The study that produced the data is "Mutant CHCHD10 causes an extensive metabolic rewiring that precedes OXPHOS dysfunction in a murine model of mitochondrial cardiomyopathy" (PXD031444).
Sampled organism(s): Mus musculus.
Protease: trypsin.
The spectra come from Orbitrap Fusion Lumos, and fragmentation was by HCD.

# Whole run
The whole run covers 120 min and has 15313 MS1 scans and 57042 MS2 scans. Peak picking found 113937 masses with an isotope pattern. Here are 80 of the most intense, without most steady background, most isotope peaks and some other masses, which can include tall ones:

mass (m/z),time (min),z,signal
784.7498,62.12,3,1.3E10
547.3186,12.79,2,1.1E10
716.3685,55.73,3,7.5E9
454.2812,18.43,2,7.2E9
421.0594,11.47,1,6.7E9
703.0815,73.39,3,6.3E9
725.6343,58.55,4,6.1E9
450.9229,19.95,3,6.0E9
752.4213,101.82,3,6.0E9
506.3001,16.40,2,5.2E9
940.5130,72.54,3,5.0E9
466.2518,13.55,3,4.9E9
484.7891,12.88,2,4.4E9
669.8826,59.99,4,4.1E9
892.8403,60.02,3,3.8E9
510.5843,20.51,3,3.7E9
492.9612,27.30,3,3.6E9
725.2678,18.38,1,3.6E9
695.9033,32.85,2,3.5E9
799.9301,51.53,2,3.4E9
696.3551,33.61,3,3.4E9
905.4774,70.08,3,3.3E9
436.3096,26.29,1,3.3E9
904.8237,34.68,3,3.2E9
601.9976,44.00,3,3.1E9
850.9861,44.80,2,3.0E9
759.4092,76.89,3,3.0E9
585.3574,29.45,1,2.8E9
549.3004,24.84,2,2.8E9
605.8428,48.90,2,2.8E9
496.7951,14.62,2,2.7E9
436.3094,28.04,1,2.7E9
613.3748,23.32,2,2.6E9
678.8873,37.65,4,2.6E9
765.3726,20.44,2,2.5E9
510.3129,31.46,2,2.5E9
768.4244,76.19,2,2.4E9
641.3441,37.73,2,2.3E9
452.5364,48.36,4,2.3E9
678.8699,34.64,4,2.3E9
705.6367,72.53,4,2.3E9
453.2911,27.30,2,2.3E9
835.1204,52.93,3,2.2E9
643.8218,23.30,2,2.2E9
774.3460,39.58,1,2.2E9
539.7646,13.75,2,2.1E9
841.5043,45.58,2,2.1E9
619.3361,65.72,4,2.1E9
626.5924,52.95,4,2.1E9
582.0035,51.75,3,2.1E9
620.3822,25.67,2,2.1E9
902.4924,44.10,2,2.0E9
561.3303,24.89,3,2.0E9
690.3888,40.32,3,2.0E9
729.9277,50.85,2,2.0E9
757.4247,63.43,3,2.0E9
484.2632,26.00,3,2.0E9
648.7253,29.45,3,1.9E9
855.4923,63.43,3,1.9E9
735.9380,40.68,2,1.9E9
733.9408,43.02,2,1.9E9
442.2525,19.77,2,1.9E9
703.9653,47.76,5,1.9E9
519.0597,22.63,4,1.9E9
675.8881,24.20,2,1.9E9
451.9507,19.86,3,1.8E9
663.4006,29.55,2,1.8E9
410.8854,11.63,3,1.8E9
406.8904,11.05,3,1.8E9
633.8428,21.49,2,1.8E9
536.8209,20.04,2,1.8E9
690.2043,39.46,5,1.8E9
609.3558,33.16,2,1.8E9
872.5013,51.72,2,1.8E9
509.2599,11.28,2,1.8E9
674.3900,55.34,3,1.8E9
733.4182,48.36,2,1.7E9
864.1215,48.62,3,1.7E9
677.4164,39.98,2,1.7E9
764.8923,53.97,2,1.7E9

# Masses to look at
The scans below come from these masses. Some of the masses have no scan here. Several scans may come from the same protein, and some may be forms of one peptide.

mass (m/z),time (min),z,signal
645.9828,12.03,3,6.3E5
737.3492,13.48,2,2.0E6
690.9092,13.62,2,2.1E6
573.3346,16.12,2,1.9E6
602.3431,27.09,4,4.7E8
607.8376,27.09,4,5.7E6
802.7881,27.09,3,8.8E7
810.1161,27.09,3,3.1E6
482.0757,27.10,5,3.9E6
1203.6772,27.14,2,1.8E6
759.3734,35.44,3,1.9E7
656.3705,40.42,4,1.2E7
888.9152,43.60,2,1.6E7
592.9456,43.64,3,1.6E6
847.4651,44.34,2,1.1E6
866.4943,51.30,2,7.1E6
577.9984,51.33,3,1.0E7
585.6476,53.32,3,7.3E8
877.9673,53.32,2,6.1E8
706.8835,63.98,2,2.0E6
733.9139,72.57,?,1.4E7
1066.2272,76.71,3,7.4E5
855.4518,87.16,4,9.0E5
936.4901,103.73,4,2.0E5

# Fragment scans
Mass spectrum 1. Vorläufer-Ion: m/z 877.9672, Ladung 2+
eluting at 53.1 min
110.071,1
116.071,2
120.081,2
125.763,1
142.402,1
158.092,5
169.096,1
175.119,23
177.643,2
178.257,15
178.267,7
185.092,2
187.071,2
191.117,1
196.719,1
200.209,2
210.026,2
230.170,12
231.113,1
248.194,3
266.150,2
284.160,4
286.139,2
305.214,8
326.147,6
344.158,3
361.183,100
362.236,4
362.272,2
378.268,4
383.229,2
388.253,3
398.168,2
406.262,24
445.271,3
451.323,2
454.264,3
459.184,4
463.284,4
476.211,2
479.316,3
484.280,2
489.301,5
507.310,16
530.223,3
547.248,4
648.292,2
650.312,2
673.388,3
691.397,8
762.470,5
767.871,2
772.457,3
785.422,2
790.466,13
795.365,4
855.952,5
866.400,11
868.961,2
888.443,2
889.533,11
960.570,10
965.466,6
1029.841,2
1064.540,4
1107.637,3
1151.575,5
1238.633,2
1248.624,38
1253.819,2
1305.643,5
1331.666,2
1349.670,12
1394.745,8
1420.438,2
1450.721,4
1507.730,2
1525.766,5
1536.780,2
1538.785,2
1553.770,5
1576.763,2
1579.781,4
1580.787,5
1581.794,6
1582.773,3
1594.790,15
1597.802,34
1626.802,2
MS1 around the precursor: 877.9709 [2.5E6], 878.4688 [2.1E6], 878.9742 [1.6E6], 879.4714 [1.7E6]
Peak labels: 361.183 y3 | 1248.624 y12 | 406.262 b1 | 175.119 y1 | 507.310 b2 | 790.466 b5 | 1349.670 y13 | 889.533 b6 | 866.400 y8 | 960.570 b7 | 691.397 b4 | 305.214 whole tag | 1394.745 b11 | 965.466 y9 | 1151.575 y11 | 158.092 y1-NH3 | 489.301 b2-H2O | 762.470 a5 | 1064.540 y10 | 547.248 y5 | 459.184 y4-NH3 | 284.160 internal-PSV | 795.365 y7 | 378.268 a1 | 479.316 a2 | 530.223 y5-NH3 | 772.457 b5-H2O | 344.158 y3-NH3 | 1107.637 b8 | 454.264 internal-PSVVA | 673.388 b4-H2O | 648.292 y6 | 187.071 internal-AD | 868.961 precursor-H2O 2+ | 383.229 internal-PSVV | 120.081 imm F | 476.211 y4 | 1331.666 y13-H2O | 266.150 internal-PSV-H2O | 185.092 internal-PS | 286.139 internal-TPS
Suggested sequence: (+304.21)-TTPSVVAFTADGER
Confidence: 99%
Protein: Stress-70 protein, mitochondrial (Hspa9, P38647)

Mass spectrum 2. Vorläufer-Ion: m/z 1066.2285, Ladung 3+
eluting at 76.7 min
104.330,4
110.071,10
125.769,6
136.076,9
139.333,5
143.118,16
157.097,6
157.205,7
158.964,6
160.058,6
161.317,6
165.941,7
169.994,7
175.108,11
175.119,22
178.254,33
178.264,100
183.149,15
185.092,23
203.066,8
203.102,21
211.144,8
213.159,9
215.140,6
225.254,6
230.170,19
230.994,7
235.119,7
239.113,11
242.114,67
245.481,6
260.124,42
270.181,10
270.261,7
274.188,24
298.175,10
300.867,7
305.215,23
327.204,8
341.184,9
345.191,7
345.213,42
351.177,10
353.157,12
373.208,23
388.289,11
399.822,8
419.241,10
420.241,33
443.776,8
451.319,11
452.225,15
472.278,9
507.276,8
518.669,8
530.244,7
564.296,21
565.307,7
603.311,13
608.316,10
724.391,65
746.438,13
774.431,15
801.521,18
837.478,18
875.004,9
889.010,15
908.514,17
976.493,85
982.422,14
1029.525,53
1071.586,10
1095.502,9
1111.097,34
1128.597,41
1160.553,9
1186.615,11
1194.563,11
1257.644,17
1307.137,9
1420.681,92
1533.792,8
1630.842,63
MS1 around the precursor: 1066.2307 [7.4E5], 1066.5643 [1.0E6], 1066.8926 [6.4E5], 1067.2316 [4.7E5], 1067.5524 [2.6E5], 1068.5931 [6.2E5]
Peak labels: 1420.681 y12 | 976.493 b7 | 242.114 internal-SGP | 1029.525 y9 | 1111.097 y17 2+ | 420.241 b1 | 274.188 y2 | 305.215 whole tag | 175.119 y1 | 564.296 b3 | 801.521 internal-PITGK(+304.21) | 889.010 b12 2+ | 774.431 b5 | 603.311 y5 | 746.438 a5 | 298.175 internal-PLS | 1160.553 y10 | 136.076 imm Y | 507.276 b2
Suggested sequence: (+304.21)-DSGPLSDPITGK(+304.21)PYMPLSEAEEVR
Confidence: 99%
Protein: ATP-dependent RNA helicase DHX30 (Dhx30, Q99PU8)

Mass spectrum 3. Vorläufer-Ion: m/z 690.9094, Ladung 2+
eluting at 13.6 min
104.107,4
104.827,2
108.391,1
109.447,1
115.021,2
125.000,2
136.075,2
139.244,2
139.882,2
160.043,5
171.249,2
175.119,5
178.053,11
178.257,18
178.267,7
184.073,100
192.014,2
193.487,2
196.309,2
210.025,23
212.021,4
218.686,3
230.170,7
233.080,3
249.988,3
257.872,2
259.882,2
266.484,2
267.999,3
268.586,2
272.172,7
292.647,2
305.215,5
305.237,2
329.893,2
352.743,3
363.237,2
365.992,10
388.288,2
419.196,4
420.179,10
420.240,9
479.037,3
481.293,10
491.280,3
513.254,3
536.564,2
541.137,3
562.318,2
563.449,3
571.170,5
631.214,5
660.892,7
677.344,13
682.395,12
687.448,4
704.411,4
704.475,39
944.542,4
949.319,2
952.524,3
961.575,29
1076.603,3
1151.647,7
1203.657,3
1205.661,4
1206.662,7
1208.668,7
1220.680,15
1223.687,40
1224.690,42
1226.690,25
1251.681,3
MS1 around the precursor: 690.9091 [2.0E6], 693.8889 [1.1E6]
Peak labels: 704.475 y3 | 961.575 y6 | 677.344 b4 | 682.395 precursor-NH3 2+ | 481.293 y6 2+ | 420.240 b1 | 272.172 y2 | 175.119 y1 | 305.215 whole tag | 944.542 y6-NH3 | 687.448 y3-NH3 | 491.280 b2 | 562.318 b3
Suggested sequence: (+304.21)-DAADK(+304.21)PR
Confidence: 99%
Protein: Chromobox protein homolog 3 (Cbx3, P23198)

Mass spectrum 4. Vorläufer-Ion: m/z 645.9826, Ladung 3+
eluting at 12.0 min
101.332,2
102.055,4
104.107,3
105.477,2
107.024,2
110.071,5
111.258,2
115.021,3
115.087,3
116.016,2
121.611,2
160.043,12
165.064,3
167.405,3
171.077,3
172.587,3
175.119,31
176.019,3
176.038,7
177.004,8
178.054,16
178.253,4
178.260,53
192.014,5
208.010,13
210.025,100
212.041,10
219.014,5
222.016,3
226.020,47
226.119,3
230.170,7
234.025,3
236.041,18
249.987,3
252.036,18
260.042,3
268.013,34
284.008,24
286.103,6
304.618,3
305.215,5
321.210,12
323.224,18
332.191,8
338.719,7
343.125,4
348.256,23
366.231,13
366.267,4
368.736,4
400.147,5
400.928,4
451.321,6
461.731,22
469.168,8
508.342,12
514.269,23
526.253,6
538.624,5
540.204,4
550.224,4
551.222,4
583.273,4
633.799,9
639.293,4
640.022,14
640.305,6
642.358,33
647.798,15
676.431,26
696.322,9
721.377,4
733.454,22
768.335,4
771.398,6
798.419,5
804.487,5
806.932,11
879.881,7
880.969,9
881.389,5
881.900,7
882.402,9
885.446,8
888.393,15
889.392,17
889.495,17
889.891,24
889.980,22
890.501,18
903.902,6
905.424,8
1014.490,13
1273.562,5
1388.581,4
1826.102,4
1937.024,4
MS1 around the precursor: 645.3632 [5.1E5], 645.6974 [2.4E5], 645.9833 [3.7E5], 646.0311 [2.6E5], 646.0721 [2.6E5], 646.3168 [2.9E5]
Peak labels: 642.358 y5 | 175.119 y1 | 461.731 b6 2+ | 647.798 b9 2+ | 1014.490 y8 | 696.322 b10 2+ | 885.446 y7 | 905.424 b6-NH3 | 332.191 b3 2+ | 640.305 precursor-NH3 3+ | 526.253 b7 2+ | 771.398 y6 | 1273.562 y11 | 305.215 whole tag | 1388.581 y12 | 583.273 b8 2+ | 102.055 imm E
Suggested sequence: (+304.21)-SRDSGDENEPIQER
Confidence: 99%
Protein: Palladin (Palld, Q9ET54)

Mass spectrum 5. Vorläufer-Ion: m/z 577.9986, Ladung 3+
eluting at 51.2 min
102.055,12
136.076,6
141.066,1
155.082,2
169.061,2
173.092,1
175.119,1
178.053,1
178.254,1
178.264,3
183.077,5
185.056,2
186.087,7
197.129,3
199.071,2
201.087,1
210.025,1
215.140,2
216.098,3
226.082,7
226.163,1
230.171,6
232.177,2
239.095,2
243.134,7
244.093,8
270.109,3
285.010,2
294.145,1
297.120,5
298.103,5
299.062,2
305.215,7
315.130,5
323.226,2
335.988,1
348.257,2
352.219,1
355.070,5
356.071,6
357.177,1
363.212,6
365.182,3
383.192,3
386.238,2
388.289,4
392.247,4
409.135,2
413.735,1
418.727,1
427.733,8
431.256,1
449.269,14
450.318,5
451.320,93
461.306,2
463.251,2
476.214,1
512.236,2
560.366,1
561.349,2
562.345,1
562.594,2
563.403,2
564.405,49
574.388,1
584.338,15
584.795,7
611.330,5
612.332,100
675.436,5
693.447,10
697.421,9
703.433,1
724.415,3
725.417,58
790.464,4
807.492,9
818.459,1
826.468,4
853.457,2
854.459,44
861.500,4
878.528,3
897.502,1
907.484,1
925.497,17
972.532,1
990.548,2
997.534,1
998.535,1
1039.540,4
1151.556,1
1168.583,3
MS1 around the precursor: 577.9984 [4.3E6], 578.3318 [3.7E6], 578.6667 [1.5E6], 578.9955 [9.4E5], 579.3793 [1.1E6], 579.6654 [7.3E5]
Peak labels: 612.332 b3 | 451.320 y1 | 725.417 b4 | 564.405 y2 | 854.459 b5 | 925.497 b6 | 584.338 a3 | 449.269 b2 | 102.055 imm E | 693.447 y3 | 807.492 y4 | 697.421 a4 | 244.093 internal-NE | 226.082 internal-NE-H2O | 243.134 internal-IE | 186.087 internal-AN | 305.215 whole tag | 136.076 imm Y | 315.130 internal-EAN | 675.436 y3-H2O | 297.120 internal-EAN-H2O | 183.077 internal-EA-H2O | 1039.540 b7 | 392.247 b1 | 861.500 y5-NH3 | 826.468 a5 | 790.464 y4-NH3 | 216.098 internal-NE-CO | 878.528 y5 | 1168.583 b8 | 990.548 y6-NH3 | 215.140 internal-IE-CO | 201.087 internal-EA | 897.502 a6 | 431.256 b2-H2O | 173.092 internal-EA-CO | 226.163 y1 2+ | 357.177 internal-NEL | 1151.556 b8-NH3 | 907.484 b6-H2O
Suggested sequence: (+304.21)-SGYIEANELK(+304.21)
Confidence: 99%
Protein: Calretinin (Calb2, Q08331)

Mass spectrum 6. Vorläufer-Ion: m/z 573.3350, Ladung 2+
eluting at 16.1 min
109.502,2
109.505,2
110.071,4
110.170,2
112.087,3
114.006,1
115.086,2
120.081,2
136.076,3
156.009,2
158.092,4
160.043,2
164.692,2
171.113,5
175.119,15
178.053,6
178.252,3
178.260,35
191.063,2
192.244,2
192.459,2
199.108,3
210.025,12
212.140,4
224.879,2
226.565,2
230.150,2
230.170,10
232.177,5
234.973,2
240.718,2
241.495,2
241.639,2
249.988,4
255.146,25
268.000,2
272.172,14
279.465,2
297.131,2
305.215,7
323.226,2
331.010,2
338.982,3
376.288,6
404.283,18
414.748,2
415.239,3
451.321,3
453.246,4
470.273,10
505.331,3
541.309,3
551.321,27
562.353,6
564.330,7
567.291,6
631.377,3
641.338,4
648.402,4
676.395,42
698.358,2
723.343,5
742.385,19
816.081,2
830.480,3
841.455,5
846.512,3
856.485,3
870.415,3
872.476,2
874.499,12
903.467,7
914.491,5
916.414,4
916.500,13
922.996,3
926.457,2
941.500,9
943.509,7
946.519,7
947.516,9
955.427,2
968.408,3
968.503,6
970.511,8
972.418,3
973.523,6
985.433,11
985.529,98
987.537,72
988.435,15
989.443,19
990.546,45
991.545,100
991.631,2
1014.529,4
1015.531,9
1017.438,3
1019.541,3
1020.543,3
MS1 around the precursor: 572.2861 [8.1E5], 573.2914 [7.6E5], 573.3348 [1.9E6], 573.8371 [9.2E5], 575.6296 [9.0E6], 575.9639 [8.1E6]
Peak labels: 676.395 b4 | 255.146 y2-NH3 | 742.385 y7 | 404.283 b1 | 175.119 y1 | 272.172 y2 | 874.499 b6 | 470.273 y4 | 305.215 whole tag | 564.330 precursor-H2O 2+ | 567.291 y5-NH3 | 376.288 a1 | 562.353 b3 | 641.338 y6 | 158.092 y1-NH3 | 648.402 a4 | 453.246 y4-NH3 | 856.485 b6-H2O | 112.087 imm R-NH3 | 505.331 b2
Suggested sequence: (+304.21)-VTGNPTPR
Confidence: 99%
Protein: Palladin (Palld, Q9ET54)

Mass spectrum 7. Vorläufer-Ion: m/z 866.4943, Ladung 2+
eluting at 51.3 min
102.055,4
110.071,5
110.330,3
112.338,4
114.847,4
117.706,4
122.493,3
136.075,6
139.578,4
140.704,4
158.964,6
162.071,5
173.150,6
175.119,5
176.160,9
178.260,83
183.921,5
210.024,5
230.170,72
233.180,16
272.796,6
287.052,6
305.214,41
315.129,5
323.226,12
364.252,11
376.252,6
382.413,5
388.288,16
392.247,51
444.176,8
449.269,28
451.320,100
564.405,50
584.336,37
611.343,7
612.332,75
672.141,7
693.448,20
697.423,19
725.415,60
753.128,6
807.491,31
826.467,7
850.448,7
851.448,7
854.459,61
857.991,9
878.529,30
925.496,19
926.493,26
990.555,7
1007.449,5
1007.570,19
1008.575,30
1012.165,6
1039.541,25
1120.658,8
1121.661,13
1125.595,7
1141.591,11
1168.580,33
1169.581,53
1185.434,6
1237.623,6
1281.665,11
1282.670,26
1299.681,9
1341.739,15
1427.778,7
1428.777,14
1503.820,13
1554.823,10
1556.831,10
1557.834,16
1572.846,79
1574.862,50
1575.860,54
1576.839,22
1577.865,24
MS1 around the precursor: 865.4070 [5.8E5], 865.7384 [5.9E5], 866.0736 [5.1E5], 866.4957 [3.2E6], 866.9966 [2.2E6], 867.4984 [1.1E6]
Same neutral mass as scan 5, in a different charge state and at about the same time. Shared peaks include scan 5's b6, b7, b8, y1, y2, y3, y4 and y5.
Peak labels: 451.320 y1 | 612.332 b3 | 854.459 b5 | 725.415 b4 | 392.247 b1 | 564.405 y2 | 305.214 whole tag | 584.336 a3 | 1168.580 b8 | 807.491 y4 | 878.529 y5 | 449.269 b2 | 1039.541 b7 | 693.448 y3 | 697.423 a4 | 1007.570 y6 | 925.496 b6 | 1281.665 b9 | 364.252 a1 | 1120.658 y7 | 444.176 internal-EANE | 826.467 a5 | 136.075 imm Y | 315.129 internal-EAN | 102.055 imm E
Suggested sequence: (+304.21)-SGYIEANELK(+304.21)
Confidence: 99%
Protein: Calretinin (Calb2, Q08331)

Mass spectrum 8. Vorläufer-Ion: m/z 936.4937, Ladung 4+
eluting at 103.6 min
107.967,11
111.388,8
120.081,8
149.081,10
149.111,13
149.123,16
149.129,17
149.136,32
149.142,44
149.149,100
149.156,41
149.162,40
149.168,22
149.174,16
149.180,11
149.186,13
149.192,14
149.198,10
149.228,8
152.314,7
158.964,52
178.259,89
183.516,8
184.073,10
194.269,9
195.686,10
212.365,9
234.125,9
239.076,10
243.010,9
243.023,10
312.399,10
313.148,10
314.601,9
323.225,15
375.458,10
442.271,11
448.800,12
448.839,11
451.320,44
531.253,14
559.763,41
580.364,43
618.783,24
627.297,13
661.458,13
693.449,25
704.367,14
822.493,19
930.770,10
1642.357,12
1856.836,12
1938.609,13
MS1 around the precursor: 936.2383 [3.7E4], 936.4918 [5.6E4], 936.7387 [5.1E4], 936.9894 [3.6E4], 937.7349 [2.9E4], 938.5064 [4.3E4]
Peak labels: 451.320 y1 | 580.364 y2 | 559.763 b8 2+ | 693.449 y3 | 822.493 y4 | 704.367 b3 | 531.253 b7 2+ | 442.271 b1 | 120.081 imm F
Suggested sequence: (+304.21)-HFDADGNGYIEGK(+304.21)ELENFFQELEK(+304.21) isolated at M+1
Confidence: 85%
Protein: Calretinin (Calb2, Q08331)

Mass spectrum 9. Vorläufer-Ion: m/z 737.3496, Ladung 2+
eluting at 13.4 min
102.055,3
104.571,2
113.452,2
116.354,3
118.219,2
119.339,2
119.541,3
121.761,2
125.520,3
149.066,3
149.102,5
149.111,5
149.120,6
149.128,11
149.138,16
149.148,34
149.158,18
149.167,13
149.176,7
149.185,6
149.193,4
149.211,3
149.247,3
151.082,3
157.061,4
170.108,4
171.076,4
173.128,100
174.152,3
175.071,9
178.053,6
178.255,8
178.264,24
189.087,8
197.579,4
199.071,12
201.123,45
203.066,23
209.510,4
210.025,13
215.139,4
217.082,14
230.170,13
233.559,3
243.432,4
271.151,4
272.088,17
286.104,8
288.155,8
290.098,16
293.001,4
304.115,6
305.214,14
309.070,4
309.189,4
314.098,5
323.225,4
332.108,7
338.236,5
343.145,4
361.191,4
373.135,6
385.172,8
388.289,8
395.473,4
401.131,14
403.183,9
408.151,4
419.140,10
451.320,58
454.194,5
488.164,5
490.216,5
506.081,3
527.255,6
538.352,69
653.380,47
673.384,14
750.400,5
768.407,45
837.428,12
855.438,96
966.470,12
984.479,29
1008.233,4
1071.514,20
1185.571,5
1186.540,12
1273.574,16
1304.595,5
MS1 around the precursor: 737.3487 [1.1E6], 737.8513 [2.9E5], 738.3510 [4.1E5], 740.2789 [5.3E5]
Peak labels: 173.128 a2 | 855.438 y5 | 538.352 y2 | 451.320 y1 | 653.380 y3 | 201.123 b2 | 768.407 y4 | 984.479 y6 | 203.066 internal-SD | 1071.514 y7 | 272.088 internal-SDS-H2O | 290.098 internal-SDS | 1273.574 y9 | 217.082 internal-SE | 305.214 whole tag | 966.470 y6-H2O | 837.428 y5-H2O | 1186.540 y8 | 199.071 internal-SE-H2O | 419.140 internal-SDSE | 403.183 b4 | 175.071 internal-SD-CO | 385.172 b4-H2O | 189.087 internal-SE-CO | 288.155 b3 | 286.104 internal-SES-H2O | 332.108 internal-DSE | 304.115 internal-SES | 527.255 y7-H2O 2+ | 314.098 internal-DSE-H2O | 750.400 y4-H2O | 490.216 b5 | 102.055 imm E
Suggested sequence: SLSDSESDDSK(+304.21)
Confidence: 99%
Protein: Chromobox protein homolog 3 (Cbx3, P23198)

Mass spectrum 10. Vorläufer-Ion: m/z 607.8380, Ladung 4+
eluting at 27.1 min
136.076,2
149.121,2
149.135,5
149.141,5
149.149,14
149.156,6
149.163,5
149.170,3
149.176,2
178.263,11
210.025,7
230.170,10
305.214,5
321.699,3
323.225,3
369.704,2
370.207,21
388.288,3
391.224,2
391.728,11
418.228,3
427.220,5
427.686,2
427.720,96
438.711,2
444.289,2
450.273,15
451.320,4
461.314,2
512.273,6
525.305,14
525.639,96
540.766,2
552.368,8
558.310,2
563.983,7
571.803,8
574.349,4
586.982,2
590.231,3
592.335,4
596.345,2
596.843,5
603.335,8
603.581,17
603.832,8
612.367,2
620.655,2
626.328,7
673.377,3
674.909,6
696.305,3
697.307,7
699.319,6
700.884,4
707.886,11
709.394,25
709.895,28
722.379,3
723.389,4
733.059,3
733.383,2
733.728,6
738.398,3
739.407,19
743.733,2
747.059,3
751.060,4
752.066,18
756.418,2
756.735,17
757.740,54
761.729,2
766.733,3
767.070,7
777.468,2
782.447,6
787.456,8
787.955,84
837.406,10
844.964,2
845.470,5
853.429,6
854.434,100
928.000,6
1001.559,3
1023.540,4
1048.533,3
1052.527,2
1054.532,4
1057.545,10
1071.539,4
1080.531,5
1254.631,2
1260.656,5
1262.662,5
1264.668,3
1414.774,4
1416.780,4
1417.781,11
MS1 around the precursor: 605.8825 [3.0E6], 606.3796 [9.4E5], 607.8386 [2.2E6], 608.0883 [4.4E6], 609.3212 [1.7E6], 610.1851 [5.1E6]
Peak labels: 854.434 b4 | 427.720 b4 2+ | 525.639 y8 3+ | 787.955 y8 2+ | 370.207 b3 2+ | 739.407 b3 | 603.581 precursor-NH3 4+ | 450.273 y6 3+ | 837.406 b4-NH3 | 603.832 precursor-NH3 4+ iso1 | 603.335 precursor-H2O 4+ | 552.368 y2 | 626.328 b10 3+ | 563.983 y9 3+ | 674.909 y6 2+ | 845.470 y9 2+ | 305.214 whole tag | 1080.531 b6 | 1023.540 internal-PEVQK(+304.21)D(+21.98) | 451.320 y1 | 722.379 b3-NH3 | 461.314 b1 | 1052.527 a6 | 540.766 b6 2+ | 136.076 imm Y
Suggested sequence: (+304.21)-RYDDPEVQK(+304.21)DTK(+304.21) + a sodium ion in place of a proton (+21.982 Da) (site open)
Confidence: 90%
Protein: Stress-70 protein, mitochondrial (Hspa9, P38647)

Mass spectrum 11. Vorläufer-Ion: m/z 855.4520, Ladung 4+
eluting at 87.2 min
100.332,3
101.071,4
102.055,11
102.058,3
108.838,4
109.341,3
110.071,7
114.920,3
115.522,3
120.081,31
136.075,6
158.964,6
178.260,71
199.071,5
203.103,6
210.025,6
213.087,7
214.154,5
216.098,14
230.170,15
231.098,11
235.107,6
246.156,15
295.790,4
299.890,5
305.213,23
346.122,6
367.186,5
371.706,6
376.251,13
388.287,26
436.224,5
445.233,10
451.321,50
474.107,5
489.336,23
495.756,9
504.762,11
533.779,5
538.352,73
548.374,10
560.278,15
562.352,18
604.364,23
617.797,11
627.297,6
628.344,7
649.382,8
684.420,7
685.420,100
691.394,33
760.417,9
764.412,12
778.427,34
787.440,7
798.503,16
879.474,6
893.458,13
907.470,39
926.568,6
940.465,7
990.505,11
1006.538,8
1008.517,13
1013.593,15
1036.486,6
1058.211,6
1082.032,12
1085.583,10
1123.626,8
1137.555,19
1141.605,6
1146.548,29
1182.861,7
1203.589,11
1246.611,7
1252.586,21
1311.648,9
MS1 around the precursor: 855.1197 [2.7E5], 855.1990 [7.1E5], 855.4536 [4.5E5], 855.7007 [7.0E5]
Peak labels: 685.420 y3 | 538.352 y2 | 451.321 y1 | 907.470 b6 | 778.427 b5 | 691.394 b4 | 120.081 imm F | 1146.548 b15 2+ | 489.336 b2 | 604.364 b3 | 305.213 whole tag | 1252.586 b9 | 1137.555 b8 | 562.352 internal-EK(+304.21) | 798.503 y4 | 1013.593 y6 | 216.098 internal-SQ | 376.251 b1 | 1008.517 b7 | 1082.032 b14 2+ | 764.412 internal-DSEK(+304.21) | 231.098 internal-ET | 102.055 imm E | 990.505 b7-H2O | 760.417 b5-H2O | 649.382 internal-SEK(+304.21) | 1246.611 b17 2+ | 213.087 internal-ET-H2O | 346.122 internal-TED | 879.474 a6 | 926.568 y5 | 203.103 internal-ET-CO | 235.107 internal-FS | 101.071 imm Q
Suggested sequence: (+304.21)-AIDSSETEDFDSEK(+304.21)EISQIFSK(+304.21) isolated at M+1
Confidence: 99%
Protein: Palladin (Palld, Q9ET54)

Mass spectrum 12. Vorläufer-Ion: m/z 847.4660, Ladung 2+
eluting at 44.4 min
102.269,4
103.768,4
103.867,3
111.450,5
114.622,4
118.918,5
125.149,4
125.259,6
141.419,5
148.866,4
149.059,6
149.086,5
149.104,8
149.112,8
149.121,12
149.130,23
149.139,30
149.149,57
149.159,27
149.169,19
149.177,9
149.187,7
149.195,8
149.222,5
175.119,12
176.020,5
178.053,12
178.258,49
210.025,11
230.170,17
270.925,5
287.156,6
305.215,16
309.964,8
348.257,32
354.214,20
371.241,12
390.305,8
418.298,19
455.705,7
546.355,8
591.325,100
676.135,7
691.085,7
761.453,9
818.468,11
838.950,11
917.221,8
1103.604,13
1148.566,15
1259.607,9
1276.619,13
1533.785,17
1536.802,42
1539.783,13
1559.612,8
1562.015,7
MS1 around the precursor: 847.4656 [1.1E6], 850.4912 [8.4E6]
Peak labels: 591.325 y5 | 354.214 y3-NH3 | 418.298 b1 | 305.215 whole tag | 1148.566 y11 | 1103.604 b8 | 1276.619 y12 | 175.119 y1 | 371.241 y3 | 818.468 b5 | 838.950 precursor-NH3 2+ | 1259.607 y12-NH3 | 761.453 b4 | 390.305 a1 | 546.355 b2
Suggested sequence: (+304.21)-LQNTGVADGYPVR
Confidence: 99%
Protein: Palladin (Palld, Q9ET54)

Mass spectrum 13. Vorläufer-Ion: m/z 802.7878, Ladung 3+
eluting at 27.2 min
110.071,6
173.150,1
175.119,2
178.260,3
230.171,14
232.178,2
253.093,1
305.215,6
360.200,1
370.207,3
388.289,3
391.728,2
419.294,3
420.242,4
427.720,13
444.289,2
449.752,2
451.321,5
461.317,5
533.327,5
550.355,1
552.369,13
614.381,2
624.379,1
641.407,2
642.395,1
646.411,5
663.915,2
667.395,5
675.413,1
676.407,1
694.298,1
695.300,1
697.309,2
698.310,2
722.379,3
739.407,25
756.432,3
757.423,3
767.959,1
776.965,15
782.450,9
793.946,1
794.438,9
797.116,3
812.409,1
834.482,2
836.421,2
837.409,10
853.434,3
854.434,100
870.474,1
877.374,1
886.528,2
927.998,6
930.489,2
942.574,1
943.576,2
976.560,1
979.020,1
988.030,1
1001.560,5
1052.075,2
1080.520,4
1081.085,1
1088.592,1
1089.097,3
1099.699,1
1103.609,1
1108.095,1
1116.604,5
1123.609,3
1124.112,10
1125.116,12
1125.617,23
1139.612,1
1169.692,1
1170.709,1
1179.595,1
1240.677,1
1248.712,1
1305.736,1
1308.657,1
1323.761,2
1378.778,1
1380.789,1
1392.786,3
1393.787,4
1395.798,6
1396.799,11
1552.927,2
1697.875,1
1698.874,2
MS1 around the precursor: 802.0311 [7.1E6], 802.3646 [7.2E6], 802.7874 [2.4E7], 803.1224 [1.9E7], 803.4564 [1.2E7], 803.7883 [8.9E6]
Compared with scan 10, this peptide measures about 21.98 Da lighter. Recurring here: scan 10's b1, b3, b3 2+, b4, b4 2+, b6, y1 and y2. Moved by the same mass, divided by the ion's charge: that scan's y6 2+ to 663.915, y8 2+ to 776.965, y9 2+ to 834.482.
Peak labels: 854.434 b4 | 739.407 b3 | 776.965 y8 2+ | 552.369 y2 | 427.720 b4 2+ | 837.409 b4-NH3 | 305.215 whole tag | 927.998 b10 2+ | 1001.560 internal-PEVQK(+304.21)D | 461.317 b1 | 451.321 y1 | 667.395 y3 | 1080.520 b6 | 722.379 b3-NH3 | 370.207 b3 2+ | 797.116 precursor-NH3 3+ | 663.915 y6 2+ | 614.381 y5 2+ | 1552.927 y8 | 836.421 b4-H2O | 834.482 y9 2+ | 886.528 internal-PEVQK(+304.21) | 1179.595 b7 | 1099.699 y4 | 624.379 b2 | 767.959 y8-H2O 2+ | 550.355 y4 2+
Suggested sequence: (+304.21)-RYDDPEVQK(+304.21)DTK(+304.21)
Confidence: 99%
Protein: Stress-70 protein, mitochondrial (Hspa9, P38647)

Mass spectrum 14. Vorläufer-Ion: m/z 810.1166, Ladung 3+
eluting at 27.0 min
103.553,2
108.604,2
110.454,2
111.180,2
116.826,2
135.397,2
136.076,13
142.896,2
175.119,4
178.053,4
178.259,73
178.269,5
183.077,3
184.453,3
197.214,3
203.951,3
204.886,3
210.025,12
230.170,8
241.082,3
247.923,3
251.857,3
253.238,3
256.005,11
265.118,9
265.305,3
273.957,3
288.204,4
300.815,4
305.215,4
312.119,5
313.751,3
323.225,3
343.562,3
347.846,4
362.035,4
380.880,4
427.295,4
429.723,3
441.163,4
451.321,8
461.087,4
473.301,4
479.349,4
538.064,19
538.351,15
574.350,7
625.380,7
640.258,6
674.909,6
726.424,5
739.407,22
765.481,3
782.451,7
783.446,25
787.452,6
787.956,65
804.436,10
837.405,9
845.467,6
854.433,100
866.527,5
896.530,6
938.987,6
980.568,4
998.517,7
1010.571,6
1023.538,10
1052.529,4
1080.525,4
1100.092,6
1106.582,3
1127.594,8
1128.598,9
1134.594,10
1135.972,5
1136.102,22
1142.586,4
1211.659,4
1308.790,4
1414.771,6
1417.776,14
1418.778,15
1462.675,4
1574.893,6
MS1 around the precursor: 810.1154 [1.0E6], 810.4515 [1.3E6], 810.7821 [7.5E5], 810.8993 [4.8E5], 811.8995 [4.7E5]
The same neutral mass as scan 10, in a different charge state and at about the same time. The peaks in common include that scan's b3, b4, b6, y1, y6 2+, y8 2+ and y9 2+.
Peak labels: 854.433 b4 | 787.956 y8 2+ | 739.407 b3 | 136.076 imm Y | 804.436 precursor-NH3 3+ | 1023.538 internal-PEVQK(+304.21)D(+21.98) | 837.405 b4-NH3 | 451.321 y1 | 1574.893 y8 | 938.987 b10 2+ | 674.909 y6 2+ | 845.467 y9 2+ | 1080.525 b6 | 305.215 whole tag | 1052.529 a6
Suggested sequence: (+304.21)-RYDDPEVQK(+304.21)DTK(+304.21) with a sodium ion in place of a proton (+21.982 Da); the site is not settled
Confidence: 90%
Protein: Stress-70 protein, mitochondrial (Hspa9, P38647)

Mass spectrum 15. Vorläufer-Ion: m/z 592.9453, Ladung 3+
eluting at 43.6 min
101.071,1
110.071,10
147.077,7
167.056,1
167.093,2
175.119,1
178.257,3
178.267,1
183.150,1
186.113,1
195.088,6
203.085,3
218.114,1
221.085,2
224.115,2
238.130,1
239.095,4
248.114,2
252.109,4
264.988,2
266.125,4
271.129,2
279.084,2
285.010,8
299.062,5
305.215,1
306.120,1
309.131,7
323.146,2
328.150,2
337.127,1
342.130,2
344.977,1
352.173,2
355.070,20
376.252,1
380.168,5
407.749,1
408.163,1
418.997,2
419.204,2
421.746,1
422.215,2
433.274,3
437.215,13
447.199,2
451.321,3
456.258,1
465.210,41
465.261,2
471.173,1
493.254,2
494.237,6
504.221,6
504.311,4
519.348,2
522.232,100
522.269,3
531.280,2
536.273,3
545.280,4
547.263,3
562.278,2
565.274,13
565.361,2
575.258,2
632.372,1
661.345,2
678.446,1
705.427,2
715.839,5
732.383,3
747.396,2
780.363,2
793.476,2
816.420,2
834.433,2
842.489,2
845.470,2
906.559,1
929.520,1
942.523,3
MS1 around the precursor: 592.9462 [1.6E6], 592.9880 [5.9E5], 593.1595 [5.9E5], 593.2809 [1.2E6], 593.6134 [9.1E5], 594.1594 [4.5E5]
Peak labels: 110.071 imm H | 147.077 y1 | 715.839 b9 2+ | 545.280 b6 2+ | 536.273 b6-H2O 2+ | 780.363 b10 2+ | 465.261 b5 2+ | 519.348 b2 | 842.489 b4 | 705.427 b3 | 421.746 b4 2+ | 218.114 y2 | 456.258 b5-H2O 2+ | 101.071 imm Q | 305.215 whole tag | 929.520 b5
Suggested sequence: (+304.21)-LTWHSC(+57.02)PEDEAQ
Confidence: 90%
Protein: Chromobox protein homolog 3 (Cbx3, P23198)

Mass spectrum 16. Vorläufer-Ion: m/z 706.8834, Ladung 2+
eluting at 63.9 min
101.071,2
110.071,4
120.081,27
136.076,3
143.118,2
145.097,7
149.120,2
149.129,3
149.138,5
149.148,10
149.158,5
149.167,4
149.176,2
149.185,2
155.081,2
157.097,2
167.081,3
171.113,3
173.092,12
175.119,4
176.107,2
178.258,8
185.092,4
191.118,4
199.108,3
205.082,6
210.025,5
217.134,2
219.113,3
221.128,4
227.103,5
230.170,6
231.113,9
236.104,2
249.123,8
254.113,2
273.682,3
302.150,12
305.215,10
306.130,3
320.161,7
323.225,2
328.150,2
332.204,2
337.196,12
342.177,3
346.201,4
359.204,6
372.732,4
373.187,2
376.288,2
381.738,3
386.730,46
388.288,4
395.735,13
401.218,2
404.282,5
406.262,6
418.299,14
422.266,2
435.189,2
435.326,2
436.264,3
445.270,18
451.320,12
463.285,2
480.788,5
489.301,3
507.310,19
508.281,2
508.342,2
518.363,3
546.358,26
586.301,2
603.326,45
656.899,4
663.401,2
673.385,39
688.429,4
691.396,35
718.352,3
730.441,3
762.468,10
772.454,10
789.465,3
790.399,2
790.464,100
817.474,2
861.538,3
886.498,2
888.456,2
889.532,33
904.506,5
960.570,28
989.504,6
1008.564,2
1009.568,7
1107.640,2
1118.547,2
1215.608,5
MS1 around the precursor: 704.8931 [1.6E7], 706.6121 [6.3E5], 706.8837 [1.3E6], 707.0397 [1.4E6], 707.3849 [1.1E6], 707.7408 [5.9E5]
Against scan 1, the neutral mass is about 342.17 Da lighter. The peaks in common include scan 1's b1, b2, b4, b5, b6, b7 and b8. Moved by the same mass: scan 1's y5 to 205.082 (y2 here), y6 to 306.130 (y3 here).
Peak labels: 790.464 b5 | 673.385 b4-H2O | 691.396 b4 | 889.532 b6 | 960.570 b7 | 120.081 imm F | 507.310 b2 | 302.150 internal-AFT-H2O | 772.454 b5-H2O | 762.468 a5 | 305.215 whole tag | 320.161 internal-AFT | 406.262 b1 | 205.082 y2 | 489.301 b2-H2O | 306.130 y3 | 861.538 a6 | 1107.640 b8 | 435.189 y4-H2O | 663.401 a4
Suggested sequence: (+304.21)-TTPSVVAFTAD
Confidence: 99%
Protein: Stress-70 protein, mitochondrial (Hspa9, P38647)

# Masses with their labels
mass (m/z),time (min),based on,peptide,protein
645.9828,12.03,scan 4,(+304.21)-SRDSGDENEPIQER,Palld
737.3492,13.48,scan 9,SLSDSESDDSK(+304.21),Cbx3
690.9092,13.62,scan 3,(+304.21)-DAADK(+304.21)PR,Cbx3
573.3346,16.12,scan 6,(+304.21)-VTGNPTPR,Palld
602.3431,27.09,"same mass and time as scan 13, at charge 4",(+304.21)-RYDDPEVQK(+304.21)DTK(+304.21),Hspa9
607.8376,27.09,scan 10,(+304.21)-RYDDPEVQK(+304.21)DTK(+304.21) with a sodium ion in place of a proton (+21.982 Da); the site is not settled,Hspa9
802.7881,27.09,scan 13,(+304.21)-RYDDPEVQK(+304.21)DTK(+304.21),Hspa9
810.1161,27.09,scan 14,"(+304.21)-RYDDPEVQK(+304.21)DTK(+304.21), carrying a sodium ion in place of a proton (+21.982 Da) at an undetermined site",Hspa9
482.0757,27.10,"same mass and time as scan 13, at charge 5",(+304.21)-RYDDPEVQK(+304.21)DTK(+304.21),Hspa9
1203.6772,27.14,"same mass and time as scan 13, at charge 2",(+304.21)-RYDDPEVQK(+304.21)DTK(+304.21),Hspa9
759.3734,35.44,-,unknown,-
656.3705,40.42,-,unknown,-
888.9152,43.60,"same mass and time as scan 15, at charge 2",(+304.21)-LTWHSC(+57.02)PEDEAQ,Cbx3
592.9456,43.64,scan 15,(+304.21)-LTWHSC(+57.02)PEDEAQ,Cbx3
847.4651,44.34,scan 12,(+304.21)-LQNTGVADGYPVR,Palld
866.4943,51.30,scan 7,(+304.21)-SGYIEANELK(+304.21),Calb2
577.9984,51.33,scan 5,(+304.21)-SGYIEANELK(+304.21),Calb2
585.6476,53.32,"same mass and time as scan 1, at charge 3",(+304.21)-TTPSVVAFTADGER,Hspa9
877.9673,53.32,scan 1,(+304.21)-TTPSVVAFTADGER,Hspa9
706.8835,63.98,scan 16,(+304.21)-TTPSVVAFTAD,Hspa9
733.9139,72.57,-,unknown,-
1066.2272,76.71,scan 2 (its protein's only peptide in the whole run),(+304.21)-DSGPLSDPITGK(+304.21)PYMPLSEAEEVR,Dhx30 (rests on one peptide)
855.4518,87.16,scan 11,(+304.21)-AIDSSETEDFDSEK(+304.21)EISQIFSK(+304.21) isolated at M+1,Palld
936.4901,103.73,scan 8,(+304.21)-HFDADGNGYIEGK(+304.21)ELENFFQELEK(+304.21) isolated at M+1,Calb2

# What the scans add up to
- Scans 1, 10, 13, 14 and 16: 3 peptides of Stress-70 protein, mitochondrial (Hspa9, P38647). These scans cover residues 86-99 and 127-138 of its 679 residues.
- Scans 3, 9 and 15: 3 peptides of Chromobox protein homolog 3 (Cbx3, P23198). These scans cover residues 93-103, 109-115 and 172-183 of its 183 residues.
- Scans 4, 6, 11 and 12: 4 peptides of Palladin (Palld, Q9ET54). These scans cover residues 49-70, 301-308, 1143-1156 and 1265-1277 of its 1408 residues.
- Scans 5, 7 and 8: 2 peptides of Calretinin (Calb2, Q08331). These scans cover residues 27-50 and 124-133 of its 271 residues.